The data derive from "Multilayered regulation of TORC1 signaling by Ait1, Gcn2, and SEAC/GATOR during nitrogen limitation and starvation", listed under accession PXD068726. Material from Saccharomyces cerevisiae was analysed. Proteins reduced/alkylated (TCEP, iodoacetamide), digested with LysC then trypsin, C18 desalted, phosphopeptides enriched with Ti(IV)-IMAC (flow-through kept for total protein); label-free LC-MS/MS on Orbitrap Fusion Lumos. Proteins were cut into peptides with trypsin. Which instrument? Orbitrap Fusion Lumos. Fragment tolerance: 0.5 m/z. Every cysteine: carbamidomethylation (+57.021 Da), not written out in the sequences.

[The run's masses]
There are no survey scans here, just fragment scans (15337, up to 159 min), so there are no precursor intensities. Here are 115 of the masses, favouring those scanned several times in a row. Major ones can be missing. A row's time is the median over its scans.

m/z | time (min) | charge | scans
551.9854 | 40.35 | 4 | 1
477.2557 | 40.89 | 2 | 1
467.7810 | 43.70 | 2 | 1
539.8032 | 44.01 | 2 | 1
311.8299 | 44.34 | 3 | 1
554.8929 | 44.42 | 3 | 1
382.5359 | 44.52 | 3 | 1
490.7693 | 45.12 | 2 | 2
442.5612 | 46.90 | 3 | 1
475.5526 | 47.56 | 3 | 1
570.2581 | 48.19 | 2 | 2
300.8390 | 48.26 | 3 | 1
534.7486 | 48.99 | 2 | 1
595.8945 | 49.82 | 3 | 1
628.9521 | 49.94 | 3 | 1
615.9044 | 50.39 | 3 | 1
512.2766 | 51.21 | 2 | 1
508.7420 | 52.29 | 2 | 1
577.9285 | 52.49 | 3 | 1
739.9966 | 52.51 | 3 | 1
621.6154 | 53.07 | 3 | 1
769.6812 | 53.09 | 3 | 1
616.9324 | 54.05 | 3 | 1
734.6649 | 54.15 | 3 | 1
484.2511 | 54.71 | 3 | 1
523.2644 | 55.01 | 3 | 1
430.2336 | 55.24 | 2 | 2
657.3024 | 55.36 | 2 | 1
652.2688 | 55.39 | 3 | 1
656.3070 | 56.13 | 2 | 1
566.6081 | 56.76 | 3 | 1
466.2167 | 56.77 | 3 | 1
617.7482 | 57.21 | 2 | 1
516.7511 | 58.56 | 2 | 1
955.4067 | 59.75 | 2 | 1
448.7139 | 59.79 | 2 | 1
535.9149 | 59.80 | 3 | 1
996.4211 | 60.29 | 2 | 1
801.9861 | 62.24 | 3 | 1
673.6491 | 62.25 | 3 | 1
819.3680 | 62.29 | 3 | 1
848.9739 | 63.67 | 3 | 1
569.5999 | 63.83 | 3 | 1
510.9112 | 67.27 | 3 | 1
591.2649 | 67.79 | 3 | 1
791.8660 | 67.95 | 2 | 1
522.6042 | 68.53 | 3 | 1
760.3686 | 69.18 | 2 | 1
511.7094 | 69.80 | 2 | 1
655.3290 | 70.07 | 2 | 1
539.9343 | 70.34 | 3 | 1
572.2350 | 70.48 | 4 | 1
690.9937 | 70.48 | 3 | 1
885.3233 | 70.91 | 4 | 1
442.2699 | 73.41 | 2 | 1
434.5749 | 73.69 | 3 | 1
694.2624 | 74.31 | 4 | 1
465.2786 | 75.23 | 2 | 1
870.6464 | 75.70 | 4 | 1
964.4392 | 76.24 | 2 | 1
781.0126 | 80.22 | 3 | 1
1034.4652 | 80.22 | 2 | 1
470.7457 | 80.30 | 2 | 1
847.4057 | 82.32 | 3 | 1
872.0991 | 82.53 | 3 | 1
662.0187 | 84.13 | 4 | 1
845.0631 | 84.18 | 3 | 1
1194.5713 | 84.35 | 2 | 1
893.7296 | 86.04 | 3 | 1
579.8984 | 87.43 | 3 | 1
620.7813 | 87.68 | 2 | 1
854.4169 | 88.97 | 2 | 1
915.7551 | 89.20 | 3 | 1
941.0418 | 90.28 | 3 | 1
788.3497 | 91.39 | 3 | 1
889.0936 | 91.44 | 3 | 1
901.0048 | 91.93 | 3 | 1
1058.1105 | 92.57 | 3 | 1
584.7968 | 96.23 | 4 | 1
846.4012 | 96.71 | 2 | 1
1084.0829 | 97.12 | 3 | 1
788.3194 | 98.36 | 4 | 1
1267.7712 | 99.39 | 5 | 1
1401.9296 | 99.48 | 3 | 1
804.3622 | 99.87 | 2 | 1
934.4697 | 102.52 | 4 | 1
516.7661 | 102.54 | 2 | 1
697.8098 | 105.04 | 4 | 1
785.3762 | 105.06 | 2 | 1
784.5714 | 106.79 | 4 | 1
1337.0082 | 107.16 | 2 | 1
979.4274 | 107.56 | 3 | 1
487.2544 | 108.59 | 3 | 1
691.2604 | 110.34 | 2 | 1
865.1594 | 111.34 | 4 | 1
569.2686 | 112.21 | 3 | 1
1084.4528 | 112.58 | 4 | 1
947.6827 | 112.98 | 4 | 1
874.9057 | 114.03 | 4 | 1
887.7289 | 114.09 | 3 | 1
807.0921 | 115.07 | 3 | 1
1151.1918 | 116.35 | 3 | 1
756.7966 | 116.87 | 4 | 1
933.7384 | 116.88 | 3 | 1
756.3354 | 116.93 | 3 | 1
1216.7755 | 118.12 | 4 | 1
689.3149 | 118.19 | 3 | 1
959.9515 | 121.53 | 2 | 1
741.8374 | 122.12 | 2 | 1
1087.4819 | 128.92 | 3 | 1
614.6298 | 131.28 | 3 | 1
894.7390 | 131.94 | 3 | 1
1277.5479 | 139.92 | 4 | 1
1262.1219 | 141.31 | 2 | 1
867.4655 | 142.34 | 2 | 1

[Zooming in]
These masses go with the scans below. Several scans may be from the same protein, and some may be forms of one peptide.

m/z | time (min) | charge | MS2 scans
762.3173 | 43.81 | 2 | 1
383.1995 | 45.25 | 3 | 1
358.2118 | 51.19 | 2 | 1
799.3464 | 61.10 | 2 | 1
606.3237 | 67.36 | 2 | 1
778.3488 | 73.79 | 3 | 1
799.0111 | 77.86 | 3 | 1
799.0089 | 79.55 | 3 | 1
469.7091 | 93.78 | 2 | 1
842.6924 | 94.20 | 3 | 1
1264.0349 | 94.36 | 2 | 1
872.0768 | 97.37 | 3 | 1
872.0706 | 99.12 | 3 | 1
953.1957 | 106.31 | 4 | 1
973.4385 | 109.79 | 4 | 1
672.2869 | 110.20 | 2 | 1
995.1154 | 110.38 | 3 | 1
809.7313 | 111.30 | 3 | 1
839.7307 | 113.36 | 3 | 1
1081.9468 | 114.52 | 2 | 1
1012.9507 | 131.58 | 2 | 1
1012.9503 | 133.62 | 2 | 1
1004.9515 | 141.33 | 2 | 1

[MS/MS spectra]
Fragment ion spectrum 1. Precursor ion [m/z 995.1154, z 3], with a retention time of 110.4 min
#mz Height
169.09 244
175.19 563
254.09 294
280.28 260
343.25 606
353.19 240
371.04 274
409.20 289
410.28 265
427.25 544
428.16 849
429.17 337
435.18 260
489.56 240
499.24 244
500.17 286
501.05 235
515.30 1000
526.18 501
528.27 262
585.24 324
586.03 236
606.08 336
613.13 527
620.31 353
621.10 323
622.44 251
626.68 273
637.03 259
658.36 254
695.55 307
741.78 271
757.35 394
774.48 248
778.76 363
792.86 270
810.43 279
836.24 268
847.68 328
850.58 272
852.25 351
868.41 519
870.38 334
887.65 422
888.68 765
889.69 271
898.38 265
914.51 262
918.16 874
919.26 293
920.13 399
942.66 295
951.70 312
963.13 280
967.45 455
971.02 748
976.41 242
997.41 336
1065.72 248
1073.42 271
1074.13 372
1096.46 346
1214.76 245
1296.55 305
Sequence: RADQGPQDEVEATQMNDLTSAISPSS(ph)R [0.45] or RADQGPQDEVEATQMNDLTSAISPS(ph)SR [0.40]
The doubt is over which residue is modified.
Source protein: General amino acid permease AGP1 (AGP1, P25376)
Labelled peaks (top candidate): 175.19 (y1), 343.25 (b3), 428.16 (y4-H3PO4), 429.17 (y3), 435.18 (b8^2), 499.24 (b9^2), 515.30 (y5-H3PO4), 526.18 (y4), 528.27 (b5), 613.13 (y5 or b11^2), 868.41 (b8), 997.41 (b9), 1096.46 (b10), 1296.55 (b12)

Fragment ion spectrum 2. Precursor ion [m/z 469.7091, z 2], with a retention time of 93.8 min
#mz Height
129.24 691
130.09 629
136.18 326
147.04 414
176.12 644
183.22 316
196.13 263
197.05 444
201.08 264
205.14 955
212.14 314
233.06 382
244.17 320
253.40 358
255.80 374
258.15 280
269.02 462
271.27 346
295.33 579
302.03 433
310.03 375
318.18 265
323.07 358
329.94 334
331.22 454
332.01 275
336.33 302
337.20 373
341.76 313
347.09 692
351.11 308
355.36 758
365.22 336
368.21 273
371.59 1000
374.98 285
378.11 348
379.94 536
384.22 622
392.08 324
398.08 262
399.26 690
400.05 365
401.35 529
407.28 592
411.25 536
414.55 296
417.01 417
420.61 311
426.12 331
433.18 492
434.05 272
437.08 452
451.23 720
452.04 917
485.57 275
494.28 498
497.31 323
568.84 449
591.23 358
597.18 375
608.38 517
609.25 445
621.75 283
Sequence: S(ph)YNSFLK [0.60]
Source protein: Protein BCK2 (BCK2, P33306), if the peptide is right
Labelled peaks: 136.18 (imm(Y)), 147.04 (y1), 233.06 (b2-H3PO4), 331.22 (b2), 347.09 (b3-H3PO4), 407.28 (y3), 417.01 (a3), 420.61 (precursor-H3PO4^2), 494.28 (y4), 608.38 (y5)

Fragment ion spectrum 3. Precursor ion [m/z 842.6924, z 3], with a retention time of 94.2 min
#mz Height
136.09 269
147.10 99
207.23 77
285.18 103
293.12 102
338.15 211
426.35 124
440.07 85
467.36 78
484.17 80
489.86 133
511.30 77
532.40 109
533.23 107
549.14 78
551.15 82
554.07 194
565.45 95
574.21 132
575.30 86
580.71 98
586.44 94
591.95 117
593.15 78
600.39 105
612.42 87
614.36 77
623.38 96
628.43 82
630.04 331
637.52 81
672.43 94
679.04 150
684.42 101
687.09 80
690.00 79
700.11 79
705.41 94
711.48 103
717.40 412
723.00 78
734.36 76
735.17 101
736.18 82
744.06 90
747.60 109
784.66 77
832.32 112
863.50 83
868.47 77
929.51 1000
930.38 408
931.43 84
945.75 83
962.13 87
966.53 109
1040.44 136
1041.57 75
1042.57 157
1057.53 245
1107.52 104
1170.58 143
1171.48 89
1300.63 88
Sequence: KRS(ph)YS(ph)PNAYEIQPDYSEYR [0.50] or KRSY(ph)S(ph)PNAYEIQPDYSEYR [0.35] or KRS(ph)Y(ph)SPNAYEIQPDYSEYR [0.10]
The doubt is over which residue is modified.
Source protein: Type 1 phosphatases regulator YPI1 (YPI1, P43587)
Labelled peaks (top candidate): 136.09 (imm(Y)), 285.18 (b2), 338.15 (y2), 467.36 (y3), 554.07 (y4), 565.45 (b9-H3PO4^2), 614.36 (b9^2), 630.04 (b10-H3PO4^2), 679.04 (b10^2), 684.42 (b5-H3PO4), 717.40 (y5), 723.00 (y11-H2O^2), 735.17 (b11^2), 784.66 (b18^3), 832.32 (y6), 929.51 (y7), 930.38 (y7 M+1), 966.53 (b8-H3PO4), 1040.44 (y8-NH3), 1041.57 (y8-NH3 M+1), 1057.53 (y8), 1170.58 (y9), 1171.48 (y9 M+1)

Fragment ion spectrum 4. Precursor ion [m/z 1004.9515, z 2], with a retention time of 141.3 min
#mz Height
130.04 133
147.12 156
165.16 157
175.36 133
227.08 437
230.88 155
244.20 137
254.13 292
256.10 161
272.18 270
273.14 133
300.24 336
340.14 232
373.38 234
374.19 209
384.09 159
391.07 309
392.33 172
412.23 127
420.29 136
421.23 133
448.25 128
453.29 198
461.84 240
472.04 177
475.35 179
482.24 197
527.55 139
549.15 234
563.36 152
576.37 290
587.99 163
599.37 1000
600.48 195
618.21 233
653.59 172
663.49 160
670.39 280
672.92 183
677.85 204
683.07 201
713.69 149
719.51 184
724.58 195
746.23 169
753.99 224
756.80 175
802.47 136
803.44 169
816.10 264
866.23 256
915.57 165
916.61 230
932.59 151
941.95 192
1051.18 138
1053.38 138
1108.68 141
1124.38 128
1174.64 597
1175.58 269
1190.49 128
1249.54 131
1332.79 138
Sequence: TS(ph)TFCGTPEFMAPEILK [0.30] or TST(ph)FCGTPEFMAPEILK [0.30] or T(ph)STFCGTPEFMAPEILK [0.25] or TSTFCGT(ph)PEFMAPEILK [0.15]
The doubt is over which residue is modified.
Source protein: Protein kinase C-like 1 (PKC1, P24583)
Labelled peaks (top candidate): 130.04 (y1-NH3), 147.12 (y1), 272.18 (b3-H3PO4), 373.38 (y3), 587.99 (y10^2), 599.37 (y5), 600.48 (y5 M+1), 670.39 (y6), 1174.64 (y10), 1175.58 (y10 M+1), 1190.49 (b10-H2O), 1332.79 (y12)

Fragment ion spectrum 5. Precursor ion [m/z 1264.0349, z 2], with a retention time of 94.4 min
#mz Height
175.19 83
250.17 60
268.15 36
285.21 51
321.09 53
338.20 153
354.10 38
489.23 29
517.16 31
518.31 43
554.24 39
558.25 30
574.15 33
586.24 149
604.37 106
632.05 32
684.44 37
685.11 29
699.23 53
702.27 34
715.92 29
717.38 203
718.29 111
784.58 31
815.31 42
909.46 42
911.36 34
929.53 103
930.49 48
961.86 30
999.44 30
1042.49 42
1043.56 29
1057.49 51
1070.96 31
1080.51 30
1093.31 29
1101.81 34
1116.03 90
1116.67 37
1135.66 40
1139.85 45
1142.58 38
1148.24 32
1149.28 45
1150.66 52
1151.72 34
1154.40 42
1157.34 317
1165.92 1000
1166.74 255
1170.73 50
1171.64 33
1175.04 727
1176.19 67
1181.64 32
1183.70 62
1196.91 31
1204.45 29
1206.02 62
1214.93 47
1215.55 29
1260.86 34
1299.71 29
Sequence: KRS(ph)YSPNAY(ph)EIQPDYSEYR isolated at M+1 [0.50] or KRSYS(ph)PNAY(ph)EIQPDYSEYR isolated at M+1 [0.40]
The doubt is over which residue is modified.
Source protein: Type 1 phosphatases regulator YPI1 (YPI1, P43587)
Labelled peaks (top candidate): 175.19 (y1), 268.15 (b2-NH3), 285.21 (b2), 338.20 (y2), 554.24 (y4), 586.24 (y9^2), 604.37 (b5-H3PO4), 684.44 (b5-H2O), 702.27 (b5), 717.38 (y5), 718.29 (y5 M+1), 911.36 (y7-H2O), 929.53 (y7), 930.49 (y7 M+1), 1057.49 (y8), 1150.66 (y18-H3PO4^2), 1170.73 (y9), 1171.64 (y9 M+1), 1299.71 (y10)

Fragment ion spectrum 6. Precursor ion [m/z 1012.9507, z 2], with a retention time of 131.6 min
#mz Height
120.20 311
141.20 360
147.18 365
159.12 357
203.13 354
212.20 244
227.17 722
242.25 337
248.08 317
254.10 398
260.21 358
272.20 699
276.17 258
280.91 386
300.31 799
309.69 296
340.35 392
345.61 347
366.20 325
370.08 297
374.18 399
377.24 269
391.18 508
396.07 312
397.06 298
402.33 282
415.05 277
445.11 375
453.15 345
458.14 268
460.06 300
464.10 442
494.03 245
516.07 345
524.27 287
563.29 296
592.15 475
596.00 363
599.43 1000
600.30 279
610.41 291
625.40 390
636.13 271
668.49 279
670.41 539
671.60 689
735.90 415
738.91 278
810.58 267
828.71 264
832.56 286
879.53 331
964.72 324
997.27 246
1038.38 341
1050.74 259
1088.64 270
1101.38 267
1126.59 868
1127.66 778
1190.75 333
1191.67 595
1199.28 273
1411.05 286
Sequence: TS(ph)TFCGTPEFM(ox)APEILK [0.45] or T(ph)STFCGTPEFM(ox)APEILK [0.25] or TST(ph)FCGTPEFM(ox)APEILK [0.20] or TSTFCGT(ph)PEFM(ox)APEILK [0.10]
The doubt is over which residue is modified.
Source protein: Protein kinase C-like 1 (PKC1, P24583)
Labelled peaks (top candidate): 120.20 (imm(F)), 147.18 (y1), 242.25 (y2-H2O), 260.21 (y2), 272.20 (b3-H3PO4), 370.08 (b3), 596.00 (y10^2), 599.43 (y5), 600.30 (y5 M+1), 636.13 (b6-H3PO4), 670.41 (y6), 828.71 (y14^2), 1190.75 (y10)

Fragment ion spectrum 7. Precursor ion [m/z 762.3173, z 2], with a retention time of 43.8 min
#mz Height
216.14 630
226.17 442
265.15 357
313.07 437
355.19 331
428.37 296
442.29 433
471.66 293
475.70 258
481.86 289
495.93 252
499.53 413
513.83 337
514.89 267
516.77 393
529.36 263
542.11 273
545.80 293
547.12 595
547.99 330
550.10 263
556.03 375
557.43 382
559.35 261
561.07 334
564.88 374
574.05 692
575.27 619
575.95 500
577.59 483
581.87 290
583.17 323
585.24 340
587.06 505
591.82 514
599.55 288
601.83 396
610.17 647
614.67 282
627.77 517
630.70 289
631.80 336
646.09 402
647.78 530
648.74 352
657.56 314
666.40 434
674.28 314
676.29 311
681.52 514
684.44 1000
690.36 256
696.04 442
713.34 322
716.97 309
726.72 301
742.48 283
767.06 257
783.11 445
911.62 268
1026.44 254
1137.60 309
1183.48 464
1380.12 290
Sequence: NESS(ph)DNIGANTGHK [0.55] or NES(ph)SDNIGANTGHK [0.40]
The doubt is over which residue is modified.
Source protein: General amino acid permease AGP1 (AGP1, P25376)
Labelled peaks (top candidate): 216.14 (a2), 226.17 (b2-H2O), 442.29 (y4), 513.83 (y10^2), 684.44 (y7), 713.34 (precursor-H3PO4^2), 742.48 (b7-H3PO4), 911.62 (y9), 1026.44 (y10), 1183.48 (b11)

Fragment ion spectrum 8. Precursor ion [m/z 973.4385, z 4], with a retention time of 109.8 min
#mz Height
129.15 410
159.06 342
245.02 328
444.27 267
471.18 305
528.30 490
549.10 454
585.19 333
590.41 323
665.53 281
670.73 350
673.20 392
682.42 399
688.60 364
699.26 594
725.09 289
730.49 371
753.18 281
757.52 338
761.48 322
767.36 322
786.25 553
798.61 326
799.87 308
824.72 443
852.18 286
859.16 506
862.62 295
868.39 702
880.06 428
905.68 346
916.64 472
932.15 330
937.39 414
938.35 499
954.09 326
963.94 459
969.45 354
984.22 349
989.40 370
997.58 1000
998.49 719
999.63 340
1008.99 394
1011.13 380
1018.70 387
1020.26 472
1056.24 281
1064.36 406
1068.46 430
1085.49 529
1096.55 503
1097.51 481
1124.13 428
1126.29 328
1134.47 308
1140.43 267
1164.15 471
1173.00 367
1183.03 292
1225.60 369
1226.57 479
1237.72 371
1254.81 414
Sequence: RADQGPQDEVEATQMNDLTSAIS(ph)PSS(ph)RQAQELEK isolated at M+1 [0.30] or RADQGPQDEVEATQMNDLTSAIS(ph)PS(ph)SRQAQELEK isolated at M+1 [0.30] or RADQGPQDEVEATQMNDLTS(ph)AIS(ph)PSSRQAQELEK isolated at M+1 [0.10] or RADQGPQDEVEATQMNDLT(ph)SAIS(ph)PSSRQAQELEK isolated at M+1 [0.05]
The doubt is over which residue is modified.
Source protein: General amino acid permease AGP1 (AGP1, P25376), if the peptide is right
Labelled peaks (top candidate): 129.15 (a1 or y1-H2O), 471.18 (b4), 528.30 (b5), 753.18 (b7), 852.18 (y14^2), 868.39 (b8), 997.58 (b9), 998.49 (b9 M+1), 1096.55 (b10), 1183.03 (y20^2), 1225.60 (b11)

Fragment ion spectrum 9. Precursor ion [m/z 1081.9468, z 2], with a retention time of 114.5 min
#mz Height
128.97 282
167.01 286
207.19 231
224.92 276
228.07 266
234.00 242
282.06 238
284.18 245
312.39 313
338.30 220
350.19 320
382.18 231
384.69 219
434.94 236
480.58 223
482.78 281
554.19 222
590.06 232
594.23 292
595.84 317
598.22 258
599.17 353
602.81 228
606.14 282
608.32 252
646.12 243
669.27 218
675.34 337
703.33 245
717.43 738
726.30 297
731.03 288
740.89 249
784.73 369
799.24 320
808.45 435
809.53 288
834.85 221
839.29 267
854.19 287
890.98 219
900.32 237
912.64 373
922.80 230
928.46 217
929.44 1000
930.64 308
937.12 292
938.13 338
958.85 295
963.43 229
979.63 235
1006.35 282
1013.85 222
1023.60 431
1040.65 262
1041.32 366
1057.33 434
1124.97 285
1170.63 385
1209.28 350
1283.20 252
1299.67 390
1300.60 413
Sequence: S(ph)YSPN(deam)AYEIQPDYSEYR [0.60] or SYS(ph)PNAYEIQPDYSEYR isolated at M+1 [0.05] or S(ph)YSPNAYEIQPDYSEYR isolated at M+1 [0.05]
Source protein: Type 1 phosphatases regulator YPI1 (YPI1, P43587), if the peptide is right
Labelled peaks (top candidate): 338.30 (y2), 554.19 (y4), 717.43 (y5), 929.44 (y7), 1057.33 (y8), 1170.63 (y9), 1299.67 (y10)

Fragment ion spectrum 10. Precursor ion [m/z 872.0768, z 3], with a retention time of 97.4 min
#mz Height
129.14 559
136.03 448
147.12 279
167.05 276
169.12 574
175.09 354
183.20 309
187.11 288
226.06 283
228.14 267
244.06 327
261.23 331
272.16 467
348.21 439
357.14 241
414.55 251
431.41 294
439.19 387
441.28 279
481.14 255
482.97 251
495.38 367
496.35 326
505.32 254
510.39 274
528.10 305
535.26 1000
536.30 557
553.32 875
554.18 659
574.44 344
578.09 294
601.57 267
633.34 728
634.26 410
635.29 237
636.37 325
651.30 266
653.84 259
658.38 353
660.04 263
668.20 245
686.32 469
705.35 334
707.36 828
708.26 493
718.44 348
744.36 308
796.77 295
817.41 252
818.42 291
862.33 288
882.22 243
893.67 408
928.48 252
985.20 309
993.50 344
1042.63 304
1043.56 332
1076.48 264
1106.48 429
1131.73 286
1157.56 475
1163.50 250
Sequence: KSTAPSNPPIY(ph)PVSSNGEPDFSNK isolated at M+1 [0.35] or KSTAPSNPPIYPVSS(ph)NGEPDFSNK isolated at M+1 [0.30] or KSTAPSNPPIYPVS(ph)SNGEPDFSNK isolated at M+1 [0.20]
The doubt is over which residue is modified.
Source protein: Mitochondrial import receptor subunit TOM70 (TOM70, P07213)
Labelled peaks (top candidate): 129.14 (y1-H2O), 147.12 (y1), 261.23 (y2), 348.21 (y3), 495.38 (y4), 686.32 (b7), 707.36 (y6), 708.26 (y6 M+1), 818.42 (y7-H2O), 862.33 (b9-H2O), 893.67 (y8), 993.50 (b10), 1076.48 (y10-H2O), 1163.50 (y11-H2O)

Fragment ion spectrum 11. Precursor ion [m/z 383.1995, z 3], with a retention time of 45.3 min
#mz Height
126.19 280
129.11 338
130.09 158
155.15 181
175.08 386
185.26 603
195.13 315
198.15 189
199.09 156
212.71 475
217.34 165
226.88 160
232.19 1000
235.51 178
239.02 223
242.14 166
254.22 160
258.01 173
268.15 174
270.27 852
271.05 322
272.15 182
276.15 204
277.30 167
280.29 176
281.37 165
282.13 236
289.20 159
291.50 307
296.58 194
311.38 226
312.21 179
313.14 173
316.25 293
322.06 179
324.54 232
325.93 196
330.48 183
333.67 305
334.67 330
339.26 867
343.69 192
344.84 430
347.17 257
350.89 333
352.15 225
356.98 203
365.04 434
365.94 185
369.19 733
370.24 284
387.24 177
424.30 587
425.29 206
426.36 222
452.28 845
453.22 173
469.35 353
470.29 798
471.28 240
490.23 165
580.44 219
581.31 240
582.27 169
Sequence: RIS(ph)LQTHGR [0.70] or RISLQT(ph)HGR [0.25]
The doubt is over which residue is modified.
Source protein: Protein kinase C-like 1 (PKC1, P24583)
Labelled peaks (top candidate): 129.11 (a1), 175.08 (y1), 185.26 (y3^2), 226.88 (b4-H3PO4^2 or y4-H2O^2), 232.19 (y2), 270.27 (b2), 339.26 (b3-H3PO4), 350.89 (precursor-H3PO4^3), 369.19 (y3), 470.29 (y4), 471.28 (y4 M+1)

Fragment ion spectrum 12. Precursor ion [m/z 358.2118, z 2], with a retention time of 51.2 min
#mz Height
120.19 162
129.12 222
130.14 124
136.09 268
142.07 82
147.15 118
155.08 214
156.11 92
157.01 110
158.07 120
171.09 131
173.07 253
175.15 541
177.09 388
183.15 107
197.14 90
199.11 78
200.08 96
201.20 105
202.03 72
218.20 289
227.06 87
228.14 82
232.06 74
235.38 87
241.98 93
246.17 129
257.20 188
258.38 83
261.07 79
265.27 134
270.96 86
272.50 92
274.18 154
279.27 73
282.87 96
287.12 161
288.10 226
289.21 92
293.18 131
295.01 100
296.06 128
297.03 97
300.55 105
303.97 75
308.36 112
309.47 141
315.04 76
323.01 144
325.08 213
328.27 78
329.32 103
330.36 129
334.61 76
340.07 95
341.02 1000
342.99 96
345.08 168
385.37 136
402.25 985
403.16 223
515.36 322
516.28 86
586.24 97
Sequence: EALGAVR [0.99]
Source protein: Imidazoleglycerol-phosphate dehydratase (HIS3, P06633)
Labelled peaks: 158.07 (y1-NH3), 173.07 (a2), 175.15 (y1), 183.15 (b2-H2O), 257.20 (y2-NH3), 274.18 (y2), 328.27 (y3-NH3), 402.25 (y4), 403.16 (y4 M+1), 515.36 (y5), 516.28 (y5 M+1)

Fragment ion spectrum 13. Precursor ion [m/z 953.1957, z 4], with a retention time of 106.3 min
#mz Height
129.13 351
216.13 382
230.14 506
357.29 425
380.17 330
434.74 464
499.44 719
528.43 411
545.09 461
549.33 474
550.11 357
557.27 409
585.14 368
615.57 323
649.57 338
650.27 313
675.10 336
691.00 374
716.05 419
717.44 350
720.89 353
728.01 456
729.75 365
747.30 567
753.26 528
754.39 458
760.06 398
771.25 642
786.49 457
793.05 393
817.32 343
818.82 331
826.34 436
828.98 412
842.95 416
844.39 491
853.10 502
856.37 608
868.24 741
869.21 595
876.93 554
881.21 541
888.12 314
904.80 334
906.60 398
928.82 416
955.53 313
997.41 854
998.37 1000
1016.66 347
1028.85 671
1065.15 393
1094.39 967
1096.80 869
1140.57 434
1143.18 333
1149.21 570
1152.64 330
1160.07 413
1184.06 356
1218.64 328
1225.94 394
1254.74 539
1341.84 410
Sequence: RADQGPQDEVEATQMNDLTSAIS(ph)PSSRQAQELEK [0.45] or RADQGPQDEVEATQMNDLTSAISPS(ph)SRQAQELEK [0.25] or RADQGPQDEVEATQMNDLTSAISPSS(ph)RQAQELEK [0.20]
The doubt is over which residue is modified.
Source protein: General amino acid permease AGP1 (AGP1, P25376)
Labelled peaks (top candidate): 129.13 (a1 or y1-H2O), 434.74 (b8^2), 499.44 (b9^2), 717.44 (y6), 753.26 (b7), 828.98 (b15^2), 868.24 (b8), 928.82 (precursor-H3PO4^4), 997.41 (b9), 1143.18 (y20^2)

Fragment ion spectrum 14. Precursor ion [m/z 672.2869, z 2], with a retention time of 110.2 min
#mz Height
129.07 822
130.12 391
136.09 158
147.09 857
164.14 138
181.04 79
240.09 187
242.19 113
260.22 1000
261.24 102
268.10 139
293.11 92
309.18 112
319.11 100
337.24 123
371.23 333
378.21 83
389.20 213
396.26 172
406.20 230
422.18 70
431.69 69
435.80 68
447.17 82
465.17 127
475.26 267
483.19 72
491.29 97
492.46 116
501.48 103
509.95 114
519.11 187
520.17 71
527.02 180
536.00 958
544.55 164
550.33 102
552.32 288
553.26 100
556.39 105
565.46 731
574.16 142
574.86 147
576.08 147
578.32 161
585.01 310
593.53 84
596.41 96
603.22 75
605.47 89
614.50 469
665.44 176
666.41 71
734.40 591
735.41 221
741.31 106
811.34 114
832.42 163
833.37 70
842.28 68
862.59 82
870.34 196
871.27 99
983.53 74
Sequence: (ac)-S(ph)SSKS(ph)LYELK [0.70] or (ac)-SS(ph)SKS(ph)LYELK [0.20]
The doubt is over which residue is modified.
Source protein: General amino acid permease AGP1 (AGP1, P25376)
Labelled peaks (top candidate): 129.07 (y1-H2O), 136.09 (imm(Y)), 147.09 (y1), 242.19 (y2-H2O), 260.22 (y2), 371.23 (y3-H2O), 389.20 (y3), 431.69 (y7-H3PO4^2), 475.26 (y8-H3PO4^2), 550.33 (b9-H3PO4^2), 552.32 (y4), 553.26 (y4 M+1), 665.44 (y5), 666.41 (y5 M+1), 734.40 (y6-H3PO4), 735.41 (y6-H3PO4 M+1), 832.42 (y6), 833.37 (y6 M+1), 862.59 (y7-H3PO4)

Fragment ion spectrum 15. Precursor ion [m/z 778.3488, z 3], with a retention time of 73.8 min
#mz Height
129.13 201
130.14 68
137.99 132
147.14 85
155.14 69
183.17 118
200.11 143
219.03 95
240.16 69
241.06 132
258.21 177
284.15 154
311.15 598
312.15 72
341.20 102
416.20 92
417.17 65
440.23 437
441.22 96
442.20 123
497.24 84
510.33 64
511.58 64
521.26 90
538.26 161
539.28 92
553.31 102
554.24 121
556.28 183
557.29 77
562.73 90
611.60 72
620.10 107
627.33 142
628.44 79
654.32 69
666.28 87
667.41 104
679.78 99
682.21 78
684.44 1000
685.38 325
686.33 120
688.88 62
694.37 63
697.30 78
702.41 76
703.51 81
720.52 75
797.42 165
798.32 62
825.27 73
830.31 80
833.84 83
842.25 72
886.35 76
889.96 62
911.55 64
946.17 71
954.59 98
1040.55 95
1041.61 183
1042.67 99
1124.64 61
Sequence: (pyro)-QAQELEKNES(ph)SDNIGANTGHK [0.80] or (pyro)-QAQELEKNESS(ph)DNIGANTGHK [0.20]
The doubt is over which residue is modified.
Source protein: General amino acid permease AGP1 (AGP1, P25376)
Labelled peaks (top candidate): 129.13 (y1-H2O), 147.14 (y1), 155.14 (a2), 183.17 (b2), 284.15 (y2), 311.15 (b3), 341.20 (y3), 440.23 (b4), 441.22 (b4 M+1), 442.20 (y4), 538.26 (y5-H2O), 553.31 (b5), 556.28 (y5), 627.33 (y6), 666.28 (y7-H2O), 667.41 (y7-NH3), 682.21 (b6), 684.44 (y7), 685.38 (y7 M+1), 797.42 (y8), 798.32 (y8 M+1), 825.27 (b14^2), 911.55 (y9)

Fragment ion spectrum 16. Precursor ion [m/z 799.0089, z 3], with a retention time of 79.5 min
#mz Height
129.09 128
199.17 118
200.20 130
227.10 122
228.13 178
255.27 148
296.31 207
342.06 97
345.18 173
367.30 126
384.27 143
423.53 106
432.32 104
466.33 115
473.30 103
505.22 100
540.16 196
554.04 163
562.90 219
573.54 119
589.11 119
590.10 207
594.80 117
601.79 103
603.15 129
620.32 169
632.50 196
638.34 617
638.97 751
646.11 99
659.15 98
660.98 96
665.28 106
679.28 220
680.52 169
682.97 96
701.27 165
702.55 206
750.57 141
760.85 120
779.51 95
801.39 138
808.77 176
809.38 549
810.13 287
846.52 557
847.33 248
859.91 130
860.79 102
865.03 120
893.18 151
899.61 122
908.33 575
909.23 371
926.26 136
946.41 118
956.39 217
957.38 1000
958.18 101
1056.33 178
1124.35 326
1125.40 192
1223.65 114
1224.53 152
Sequence: S(ph)GSHSNDEDDVVQVPETSSPTK [0.35] or SGSHS(ph)NDEDDVVQVPETSSPTK [0.30] or SGS(ph)HSNDEDDVVQVPETSSPTK [0.25]
The doubt is over which residue is modified.
Source protein: ATP-dependent helicase FUN30 (FUN30, P31380)
Labelled peaks (top candidate): 129.09 (y1-H2O), 345.18 (y3), 432.32 (y4), 473.30 (y9^2), 505.22 (b9^2), 562.90 (b10^2), 620.32 (y6), 846.52 (y8), 847.33 (y8 M+1), 1124.35 (b10), 1125.40 (b10 M+1), 1224.53 (b12-H3PO4)

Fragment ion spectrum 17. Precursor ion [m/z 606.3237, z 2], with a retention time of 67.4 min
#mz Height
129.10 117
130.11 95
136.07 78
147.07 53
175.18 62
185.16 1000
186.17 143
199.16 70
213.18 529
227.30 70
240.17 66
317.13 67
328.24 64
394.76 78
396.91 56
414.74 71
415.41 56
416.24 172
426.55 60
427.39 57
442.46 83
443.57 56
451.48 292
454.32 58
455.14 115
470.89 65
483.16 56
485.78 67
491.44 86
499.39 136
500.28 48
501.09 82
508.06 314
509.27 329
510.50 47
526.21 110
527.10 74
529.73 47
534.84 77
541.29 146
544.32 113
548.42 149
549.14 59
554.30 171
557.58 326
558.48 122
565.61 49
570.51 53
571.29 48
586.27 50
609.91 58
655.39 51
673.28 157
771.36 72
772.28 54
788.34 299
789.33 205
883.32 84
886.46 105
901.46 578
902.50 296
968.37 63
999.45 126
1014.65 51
Sequence: VIIDEKVST(ph)K [0.90]
Source protein: Oligopeptide transporter 2 (OPT2, Q06593)
Labelled peaks: 129.10 (y1-H2O), 147.07 (y1), 185.16 (a2), 213.18 (b2), 317.13 (y3-H3PO4), 328.24 (y2), 394.76 (y7-H3PO4^2), 416.24 (y4-H3PO4), 451.48 (y8-H3PO4^2), 491.44 (y8-H2O^2), 508.06 (y9-H3PO4^2), 544.32 (y5-H3PO4), 557.58 (precursor-H3PO4^2), 570.51 (b5), 673.28 (y6-H3PO4), 771.36 (y6), 788.34 (y7-H3PO4), 886.46 (y7), 901.46 (y8-H3PO4), 902.50 (y8-H3PO4 M+1), 999.45 (y8), 1014.65 (y9-H3PO4)

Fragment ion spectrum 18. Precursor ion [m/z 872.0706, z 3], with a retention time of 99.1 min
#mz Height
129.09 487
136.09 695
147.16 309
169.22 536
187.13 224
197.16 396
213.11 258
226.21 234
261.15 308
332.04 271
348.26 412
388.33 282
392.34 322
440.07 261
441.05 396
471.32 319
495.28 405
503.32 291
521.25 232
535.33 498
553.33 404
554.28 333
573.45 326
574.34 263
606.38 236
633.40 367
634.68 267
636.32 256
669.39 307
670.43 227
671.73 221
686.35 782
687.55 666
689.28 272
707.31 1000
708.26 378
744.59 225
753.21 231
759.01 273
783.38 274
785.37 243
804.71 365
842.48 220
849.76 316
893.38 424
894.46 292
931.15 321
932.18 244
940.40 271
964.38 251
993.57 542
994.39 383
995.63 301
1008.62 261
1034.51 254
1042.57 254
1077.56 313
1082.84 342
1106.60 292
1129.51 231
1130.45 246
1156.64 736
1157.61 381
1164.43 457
Sequence: KSTAPSNPPIYPVS(ph)SN(deam)GEPDFSNK [0.90]
Source protein: Mitochondrial import receptor subunit TOM70 (TOM70, P07213)
Labelled peaks: 129.09 (y1-H2O), 136.09 (imm(Y)), 147.16 (y1), 261.15 (y2), 348.26 (y3), 388.33 (b4), 392.34 (b8^2), 495.28 (y4), 669.39 (b7-NH3), 686.35 (b7), 689.28 (y6-H2O), 707.31 (y6), 708.26 (y6 M+1), 783.38 (b8), 893.38 (y8), 894.46 (y8 M+1), 993.57 (b10), 994.39 (b10 M+1), 1156.64 (b11), 1157.61 (b11 M+1), 1164.43 (y11-H3PO4)

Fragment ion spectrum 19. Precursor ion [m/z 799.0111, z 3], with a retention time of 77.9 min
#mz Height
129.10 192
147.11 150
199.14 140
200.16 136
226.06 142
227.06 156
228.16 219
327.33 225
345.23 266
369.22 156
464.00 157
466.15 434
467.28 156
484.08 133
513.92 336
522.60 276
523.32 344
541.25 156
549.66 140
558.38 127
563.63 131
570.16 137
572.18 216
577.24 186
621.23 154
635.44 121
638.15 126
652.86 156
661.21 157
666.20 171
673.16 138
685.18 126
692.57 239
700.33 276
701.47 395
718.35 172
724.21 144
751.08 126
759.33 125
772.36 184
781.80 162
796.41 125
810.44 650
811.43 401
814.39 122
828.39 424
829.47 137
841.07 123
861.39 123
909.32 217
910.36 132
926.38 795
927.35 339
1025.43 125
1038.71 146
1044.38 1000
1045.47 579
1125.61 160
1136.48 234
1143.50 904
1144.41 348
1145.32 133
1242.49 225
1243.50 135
Sequence: SGSHSNDEDDVVQVPETSS(ph)PTK [0.75] or SGSHSNDEDDVVQVPETS(ph)SPTK [0.15] or SGSHSNDEDDVVQVPET(ph)SSPTK [0.05]
The doubt is over which residue is modified.
Source protein: ATP-dependent helicase FUN30 (FUN30, P31380)
Labelled peaks (top candidate): 129.10 (y1-H2O), 147.11 (y1), 345.23 (y3), 369.22 (b4), 522.60 (b10^2), 570.16 (b6), 572.18 (b11^2), 577.24 (y10^2), 685.18 (b7), 700.33 (y6), 814.39 (b8), 828.39 (y8-H3PO4), 926.38 (y8), 927.35 (y8 M+1), 1025.43 (y9), 1044.38 (b10), 1045.47 (b10 M+1), 1136.48 (y10-NH3), 1143.50 (b11), 1144.41 (b11 M+1), 1242.49 (b12), 1243.50 (b12 M+1)

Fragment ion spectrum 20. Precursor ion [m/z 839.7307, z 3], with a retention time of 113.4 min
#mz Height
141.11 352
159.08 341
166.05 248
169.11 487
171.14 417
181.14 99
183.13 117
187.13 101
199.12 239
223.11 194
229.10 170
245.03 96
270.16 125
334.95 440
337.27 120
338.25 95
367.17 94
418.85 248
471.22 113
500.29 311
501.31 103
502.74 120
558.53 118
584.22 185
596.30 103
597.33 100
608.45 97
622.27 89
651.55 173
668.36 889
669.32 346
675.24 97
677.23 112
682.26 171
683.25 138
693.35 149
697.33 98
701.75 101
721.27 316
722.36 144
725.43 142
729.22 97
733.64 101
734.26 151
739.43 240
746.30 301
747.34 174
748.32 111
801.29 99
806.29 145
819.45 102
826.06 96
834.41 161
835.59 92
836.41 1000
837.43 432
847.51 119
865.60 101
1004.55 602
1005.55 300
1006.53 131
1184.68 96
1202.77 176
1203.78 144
Sequence: AVVEGFDETS(ph)AEPTPAPAPAPVER [0.35] or AVVEGFDETSAEPT(ph)PAPAPAPVER [0.25] or AVVEGFDET(ph)SAEPTPAPAPAPVER [0.25]
The doubt is over which residue is modified.
Source protein: ATP-dependent helicase FUN30 (FUN30, P31380)
Labelled peaks (top candidate): 171.14 (b2), 270.16 (b3), 334.95 (y6^2), 418.85 (y8^2), 500.29 (y4), 501.31 (y4 M+1), 502.74 (y10^2), 668.36 (y6), 669.32 (y6 M+1), 701.75 (y14^2), 739.43 (y7), 836.41 (y8), 837.43 (y8 M+1), 847.51 (b8), 1004.55 (y10), 1005.55 (y10 M+1), 1184.68 (y12-H2O), 1202.77 (y12), 1203.78 (y12 M+1)

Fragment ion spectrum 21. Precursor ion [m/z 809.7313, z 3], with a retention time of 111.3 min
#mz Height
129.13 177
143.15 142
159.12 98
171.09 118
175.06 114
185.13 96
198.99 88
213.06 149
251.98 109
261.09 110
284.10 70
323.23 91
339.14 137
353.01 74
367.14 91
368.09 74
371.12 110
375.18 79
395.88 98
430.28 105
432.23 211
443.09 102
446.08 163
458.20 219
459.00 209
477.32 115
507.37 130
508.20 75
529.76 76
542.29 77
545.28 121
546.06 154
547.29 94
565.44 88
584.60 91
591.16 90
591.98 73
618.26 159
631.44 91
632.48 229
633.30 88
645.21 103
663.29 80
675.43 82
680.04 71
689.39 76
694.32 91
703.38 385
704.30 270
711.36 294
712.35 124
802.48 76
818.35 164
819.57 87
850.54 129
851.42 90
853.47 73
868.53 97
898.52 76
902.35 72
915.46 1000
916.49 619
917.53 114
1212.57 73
Sequence: VASSS(ph)PLKPTS(ph)PTVPDASVASLR [0.30] or VASS(ph)S(ph)PLKPTSPTVPDASVASLR [0.20] or VAS(ph)SS(ph)PLKPTSPTVPDASVASLR [0.15] or VASS(ph)SPLKPTS(ph)PTVPDASVASLR [0.10]
The doubt is over which residue is modified.
Source protein: ATP-dependent helicase FUN30 (FUN30, P31380), if the peptide is right
Labelled peaks (top candidate): 143.15 (a2), 171.09 (b2), 175.06 (y1), 375.18 (y3), 458.20 (y9^2), 545.28 (y5), 591.16 (b6-H2O), 632.48 (y6), 633.30 (y6 M+1), 694.32 (a7), 703.38 (y7), 818.35 (y8), 853.47 (y16^2), 915.46 (y9), 916.49 (y9 M+1), 1212.57 (y12)

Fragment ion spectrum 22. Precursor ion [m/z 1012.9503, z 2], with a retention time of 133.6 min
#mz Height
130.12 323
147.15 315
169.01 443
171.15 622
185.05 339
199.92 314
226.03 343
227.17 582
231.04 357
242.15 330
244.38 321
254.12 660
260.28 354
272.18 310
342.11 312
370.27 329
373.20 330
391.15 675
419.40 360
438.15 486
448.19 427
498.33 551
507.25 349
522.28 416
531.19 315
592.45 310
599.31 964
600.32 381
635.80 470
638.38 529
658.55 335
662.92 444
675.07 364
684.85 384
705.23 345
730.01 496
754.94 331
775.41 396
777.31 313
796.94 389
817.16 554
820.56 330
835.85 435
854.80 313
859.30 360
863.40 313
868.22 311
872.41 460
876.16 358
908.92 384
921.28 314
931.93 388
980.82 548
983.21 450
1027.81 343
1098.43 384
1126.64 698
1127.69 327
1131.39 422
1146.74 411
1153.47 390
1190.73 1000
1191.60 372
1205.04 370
Sequence: TS(ph)TFCGTPEFM(ox)APEILK [0.50] or T(ph)STFCGTPEFM(ox)APEILK [0.25] or TST(ph)FCGTPEFM(ox)APEILK [0.10] or TSTFCGT(ph)PEFM(ox)APEILK [0.10]
The doubt is over which residue is modified.
Source protein: Protein kinase C-like 1 (PKC1, P24583)
Labelled peaks (top candidate): 147.15 (y1), 171.15 (b2-H3PO4), 242.15 (y2-H2O), 260.28 (y2), 272.18 (b3-H3PO4), 342.11 (a3), 373.20 (y3), 599.31 (y5), 600.32 (y5 M+1), 675.07 (y12^2), 754.94 (y13^2), 817.16 (b7-H2O or y7), 1190.73 (y10), 1191.60 (y10 M+1)

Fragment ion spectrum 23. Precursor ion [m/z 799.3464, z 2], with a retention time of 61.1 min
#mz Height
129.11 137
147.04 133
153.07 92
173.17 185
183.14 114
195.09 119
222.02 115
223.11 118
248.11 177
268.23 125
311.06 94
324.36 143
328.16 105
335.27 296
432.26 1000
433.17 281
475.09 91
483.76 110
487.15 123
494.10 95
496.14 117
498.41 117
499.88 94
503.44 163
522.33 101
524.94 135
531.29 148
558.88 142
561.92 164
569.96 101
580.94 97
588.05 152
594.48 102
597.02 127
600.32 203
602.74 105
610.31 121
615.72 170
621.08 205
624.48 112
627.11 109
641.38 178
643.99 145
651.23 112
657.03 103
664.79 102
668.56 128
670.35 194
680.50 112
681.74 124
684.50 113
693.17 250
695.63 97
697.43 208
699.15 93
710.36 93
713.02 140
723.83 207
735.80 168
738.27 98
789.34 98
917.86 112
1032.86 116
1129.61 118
Sequence: EATS(ph)PNGTNDVPSTK [0.75] or EAT(ph)SPNGTNDVPSTK [0.15]
The doubt is over which residue is modified.
Source protein: Imidazoleglycerol-phosphate dehydratase (HIS3, P06633)
Labelled peaks (top candidate): 129.11 (y1-H2O), 147.04 (y1), 173.17 (a2), 183.14 (b2-H2O), 248.11 (y2), 335.27 (y3), 432.26 (y4), 433.17 (y4 M+1), 531.29 (y5), 1129.61 (y11)

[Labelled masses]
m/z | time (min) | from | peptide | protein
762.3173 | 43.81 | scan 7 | NESS(ph)DNIGANTGHK (site uncertain) | AGP1
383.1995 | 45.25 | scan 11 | RIS(ph)LQTHGR (site uncertain) | PKC1
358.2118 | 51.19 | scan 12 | EALGAVR | HIS3
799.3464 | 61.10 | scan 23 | EATS(ph)PNGTNDVPSTK (site uncertain) | HIS3
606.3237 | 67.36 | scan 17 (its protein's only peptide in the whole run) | VIIDEKVST(ph)K | OPT2 (rests on one peptide)
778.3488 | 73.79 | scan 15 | (pyro)-QAQELEKNES(ph)SDNIGANTGHK (site uncertain) | AGP1
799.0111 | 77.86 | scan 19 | SGSHSNDEDDVVQVPETSS(ph)PTK (site uncertain) | FUN30
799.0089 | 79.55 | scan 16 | S(ph)GSHSNDEDDVVQVPETSSPTK (site uncertain) | FUN30
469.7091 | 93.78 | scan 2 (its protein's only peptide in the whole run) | S(ph)YNSFLK (uncertain) | BCK2, if the peptide is right (rests on one peptide)
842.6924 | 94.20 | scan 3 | KRS(ph)YS(ph)PNAYEIQPDYSEYR (site uncertain) | YPI1
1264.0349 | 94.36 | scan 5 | KRS(ph)YSPNAY(ph)EIQPDYSEYR isolated at M+1 (site uncertain) | YPI1
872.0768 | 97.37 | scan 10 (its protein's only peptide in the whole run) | KSTAPSNPPIY(ph)PVSSNGEPDFSNK isolated at M+1 (site uncertain) | TOM70 (rests on one peptide)
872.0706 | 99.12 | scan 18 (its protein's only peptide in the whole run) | KSTAPSNPPIYPVS(ph)SN(deam)GEPDFSNK | TOM70 (rests on one peptide)
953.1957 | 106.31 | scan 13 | RADQGPQDEVEATQMNDLTSAIS(ph)PSSRQAQELEK (site uncertain) | AGP1
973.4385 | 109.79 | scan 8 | RADQGPQDEVEATQMNDLTSAIS(ph)PSS(ph)RQAQELEK isolated at M+1 (only a guess) | AGP1, if the peptide is right
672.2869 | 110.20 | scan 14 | (ac)-S(ph)SSKS(ph)LYELK (site uncertain) | AGP1
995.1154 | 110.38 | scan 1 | RADQGPQDEVEATQMNDLTSAISPSS(ph)R (site uncertain) | AGP1
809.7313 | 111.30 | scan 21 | VASSS(ph)PLKPTS(ph)PTVPDASVASLR (only a guess) | FUN30, if the peptide is right
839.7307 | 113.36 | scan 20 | AVVEGFDETS(ph)AEPTPAPAPAPVER (site uncertain) | FUN30
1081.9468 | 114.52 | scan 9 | S(ph)YSPN(deam)AYEIQPDYSEYR (uncertain) | YPI1, if the peptide is right
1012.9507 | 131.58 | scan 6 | TS(ph)TFCGTPEFM(ox)APEILK (site uncertain) | PKC1
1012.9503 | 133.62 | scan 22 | TS(ph)TFCGTPEFM(ox)APEILK (site uncertain) | PKC1
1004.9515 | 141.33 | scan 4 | TS(ph)TFCGTPEFMAPEILK (site uncertain) | PKC1

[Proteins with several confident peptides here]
- Scans 1, 7, 13, 14 and 15: 5 peptides of General amino acid permease AGP1 (AGP1, P25376). These scans cover residues 2-11 and 65-112 of its 633 residues. Scan 8 may belong here too.
- Scans 4, 6, 11 and 22: 2 peptides of Protein kinase C-like 1 (PKC1, P24583). These scans cover residues 621-629 and 981-997 of its 1151 residues.
- Scans 12 and 23: 2 peptides of Imidazoleglycerol-phosphate dehydratase (HIS3, P06633). These scans cover residues 106-112 and 202-216 of its 220 residues.
- Scans 16, 19 and 20: 2 peptides of ATP-dependent helicase FUN30 (FUN30, P31380). These scans cover residues 2-23 and 442-465 of its 1131 residues. Scan 21 may belong here too.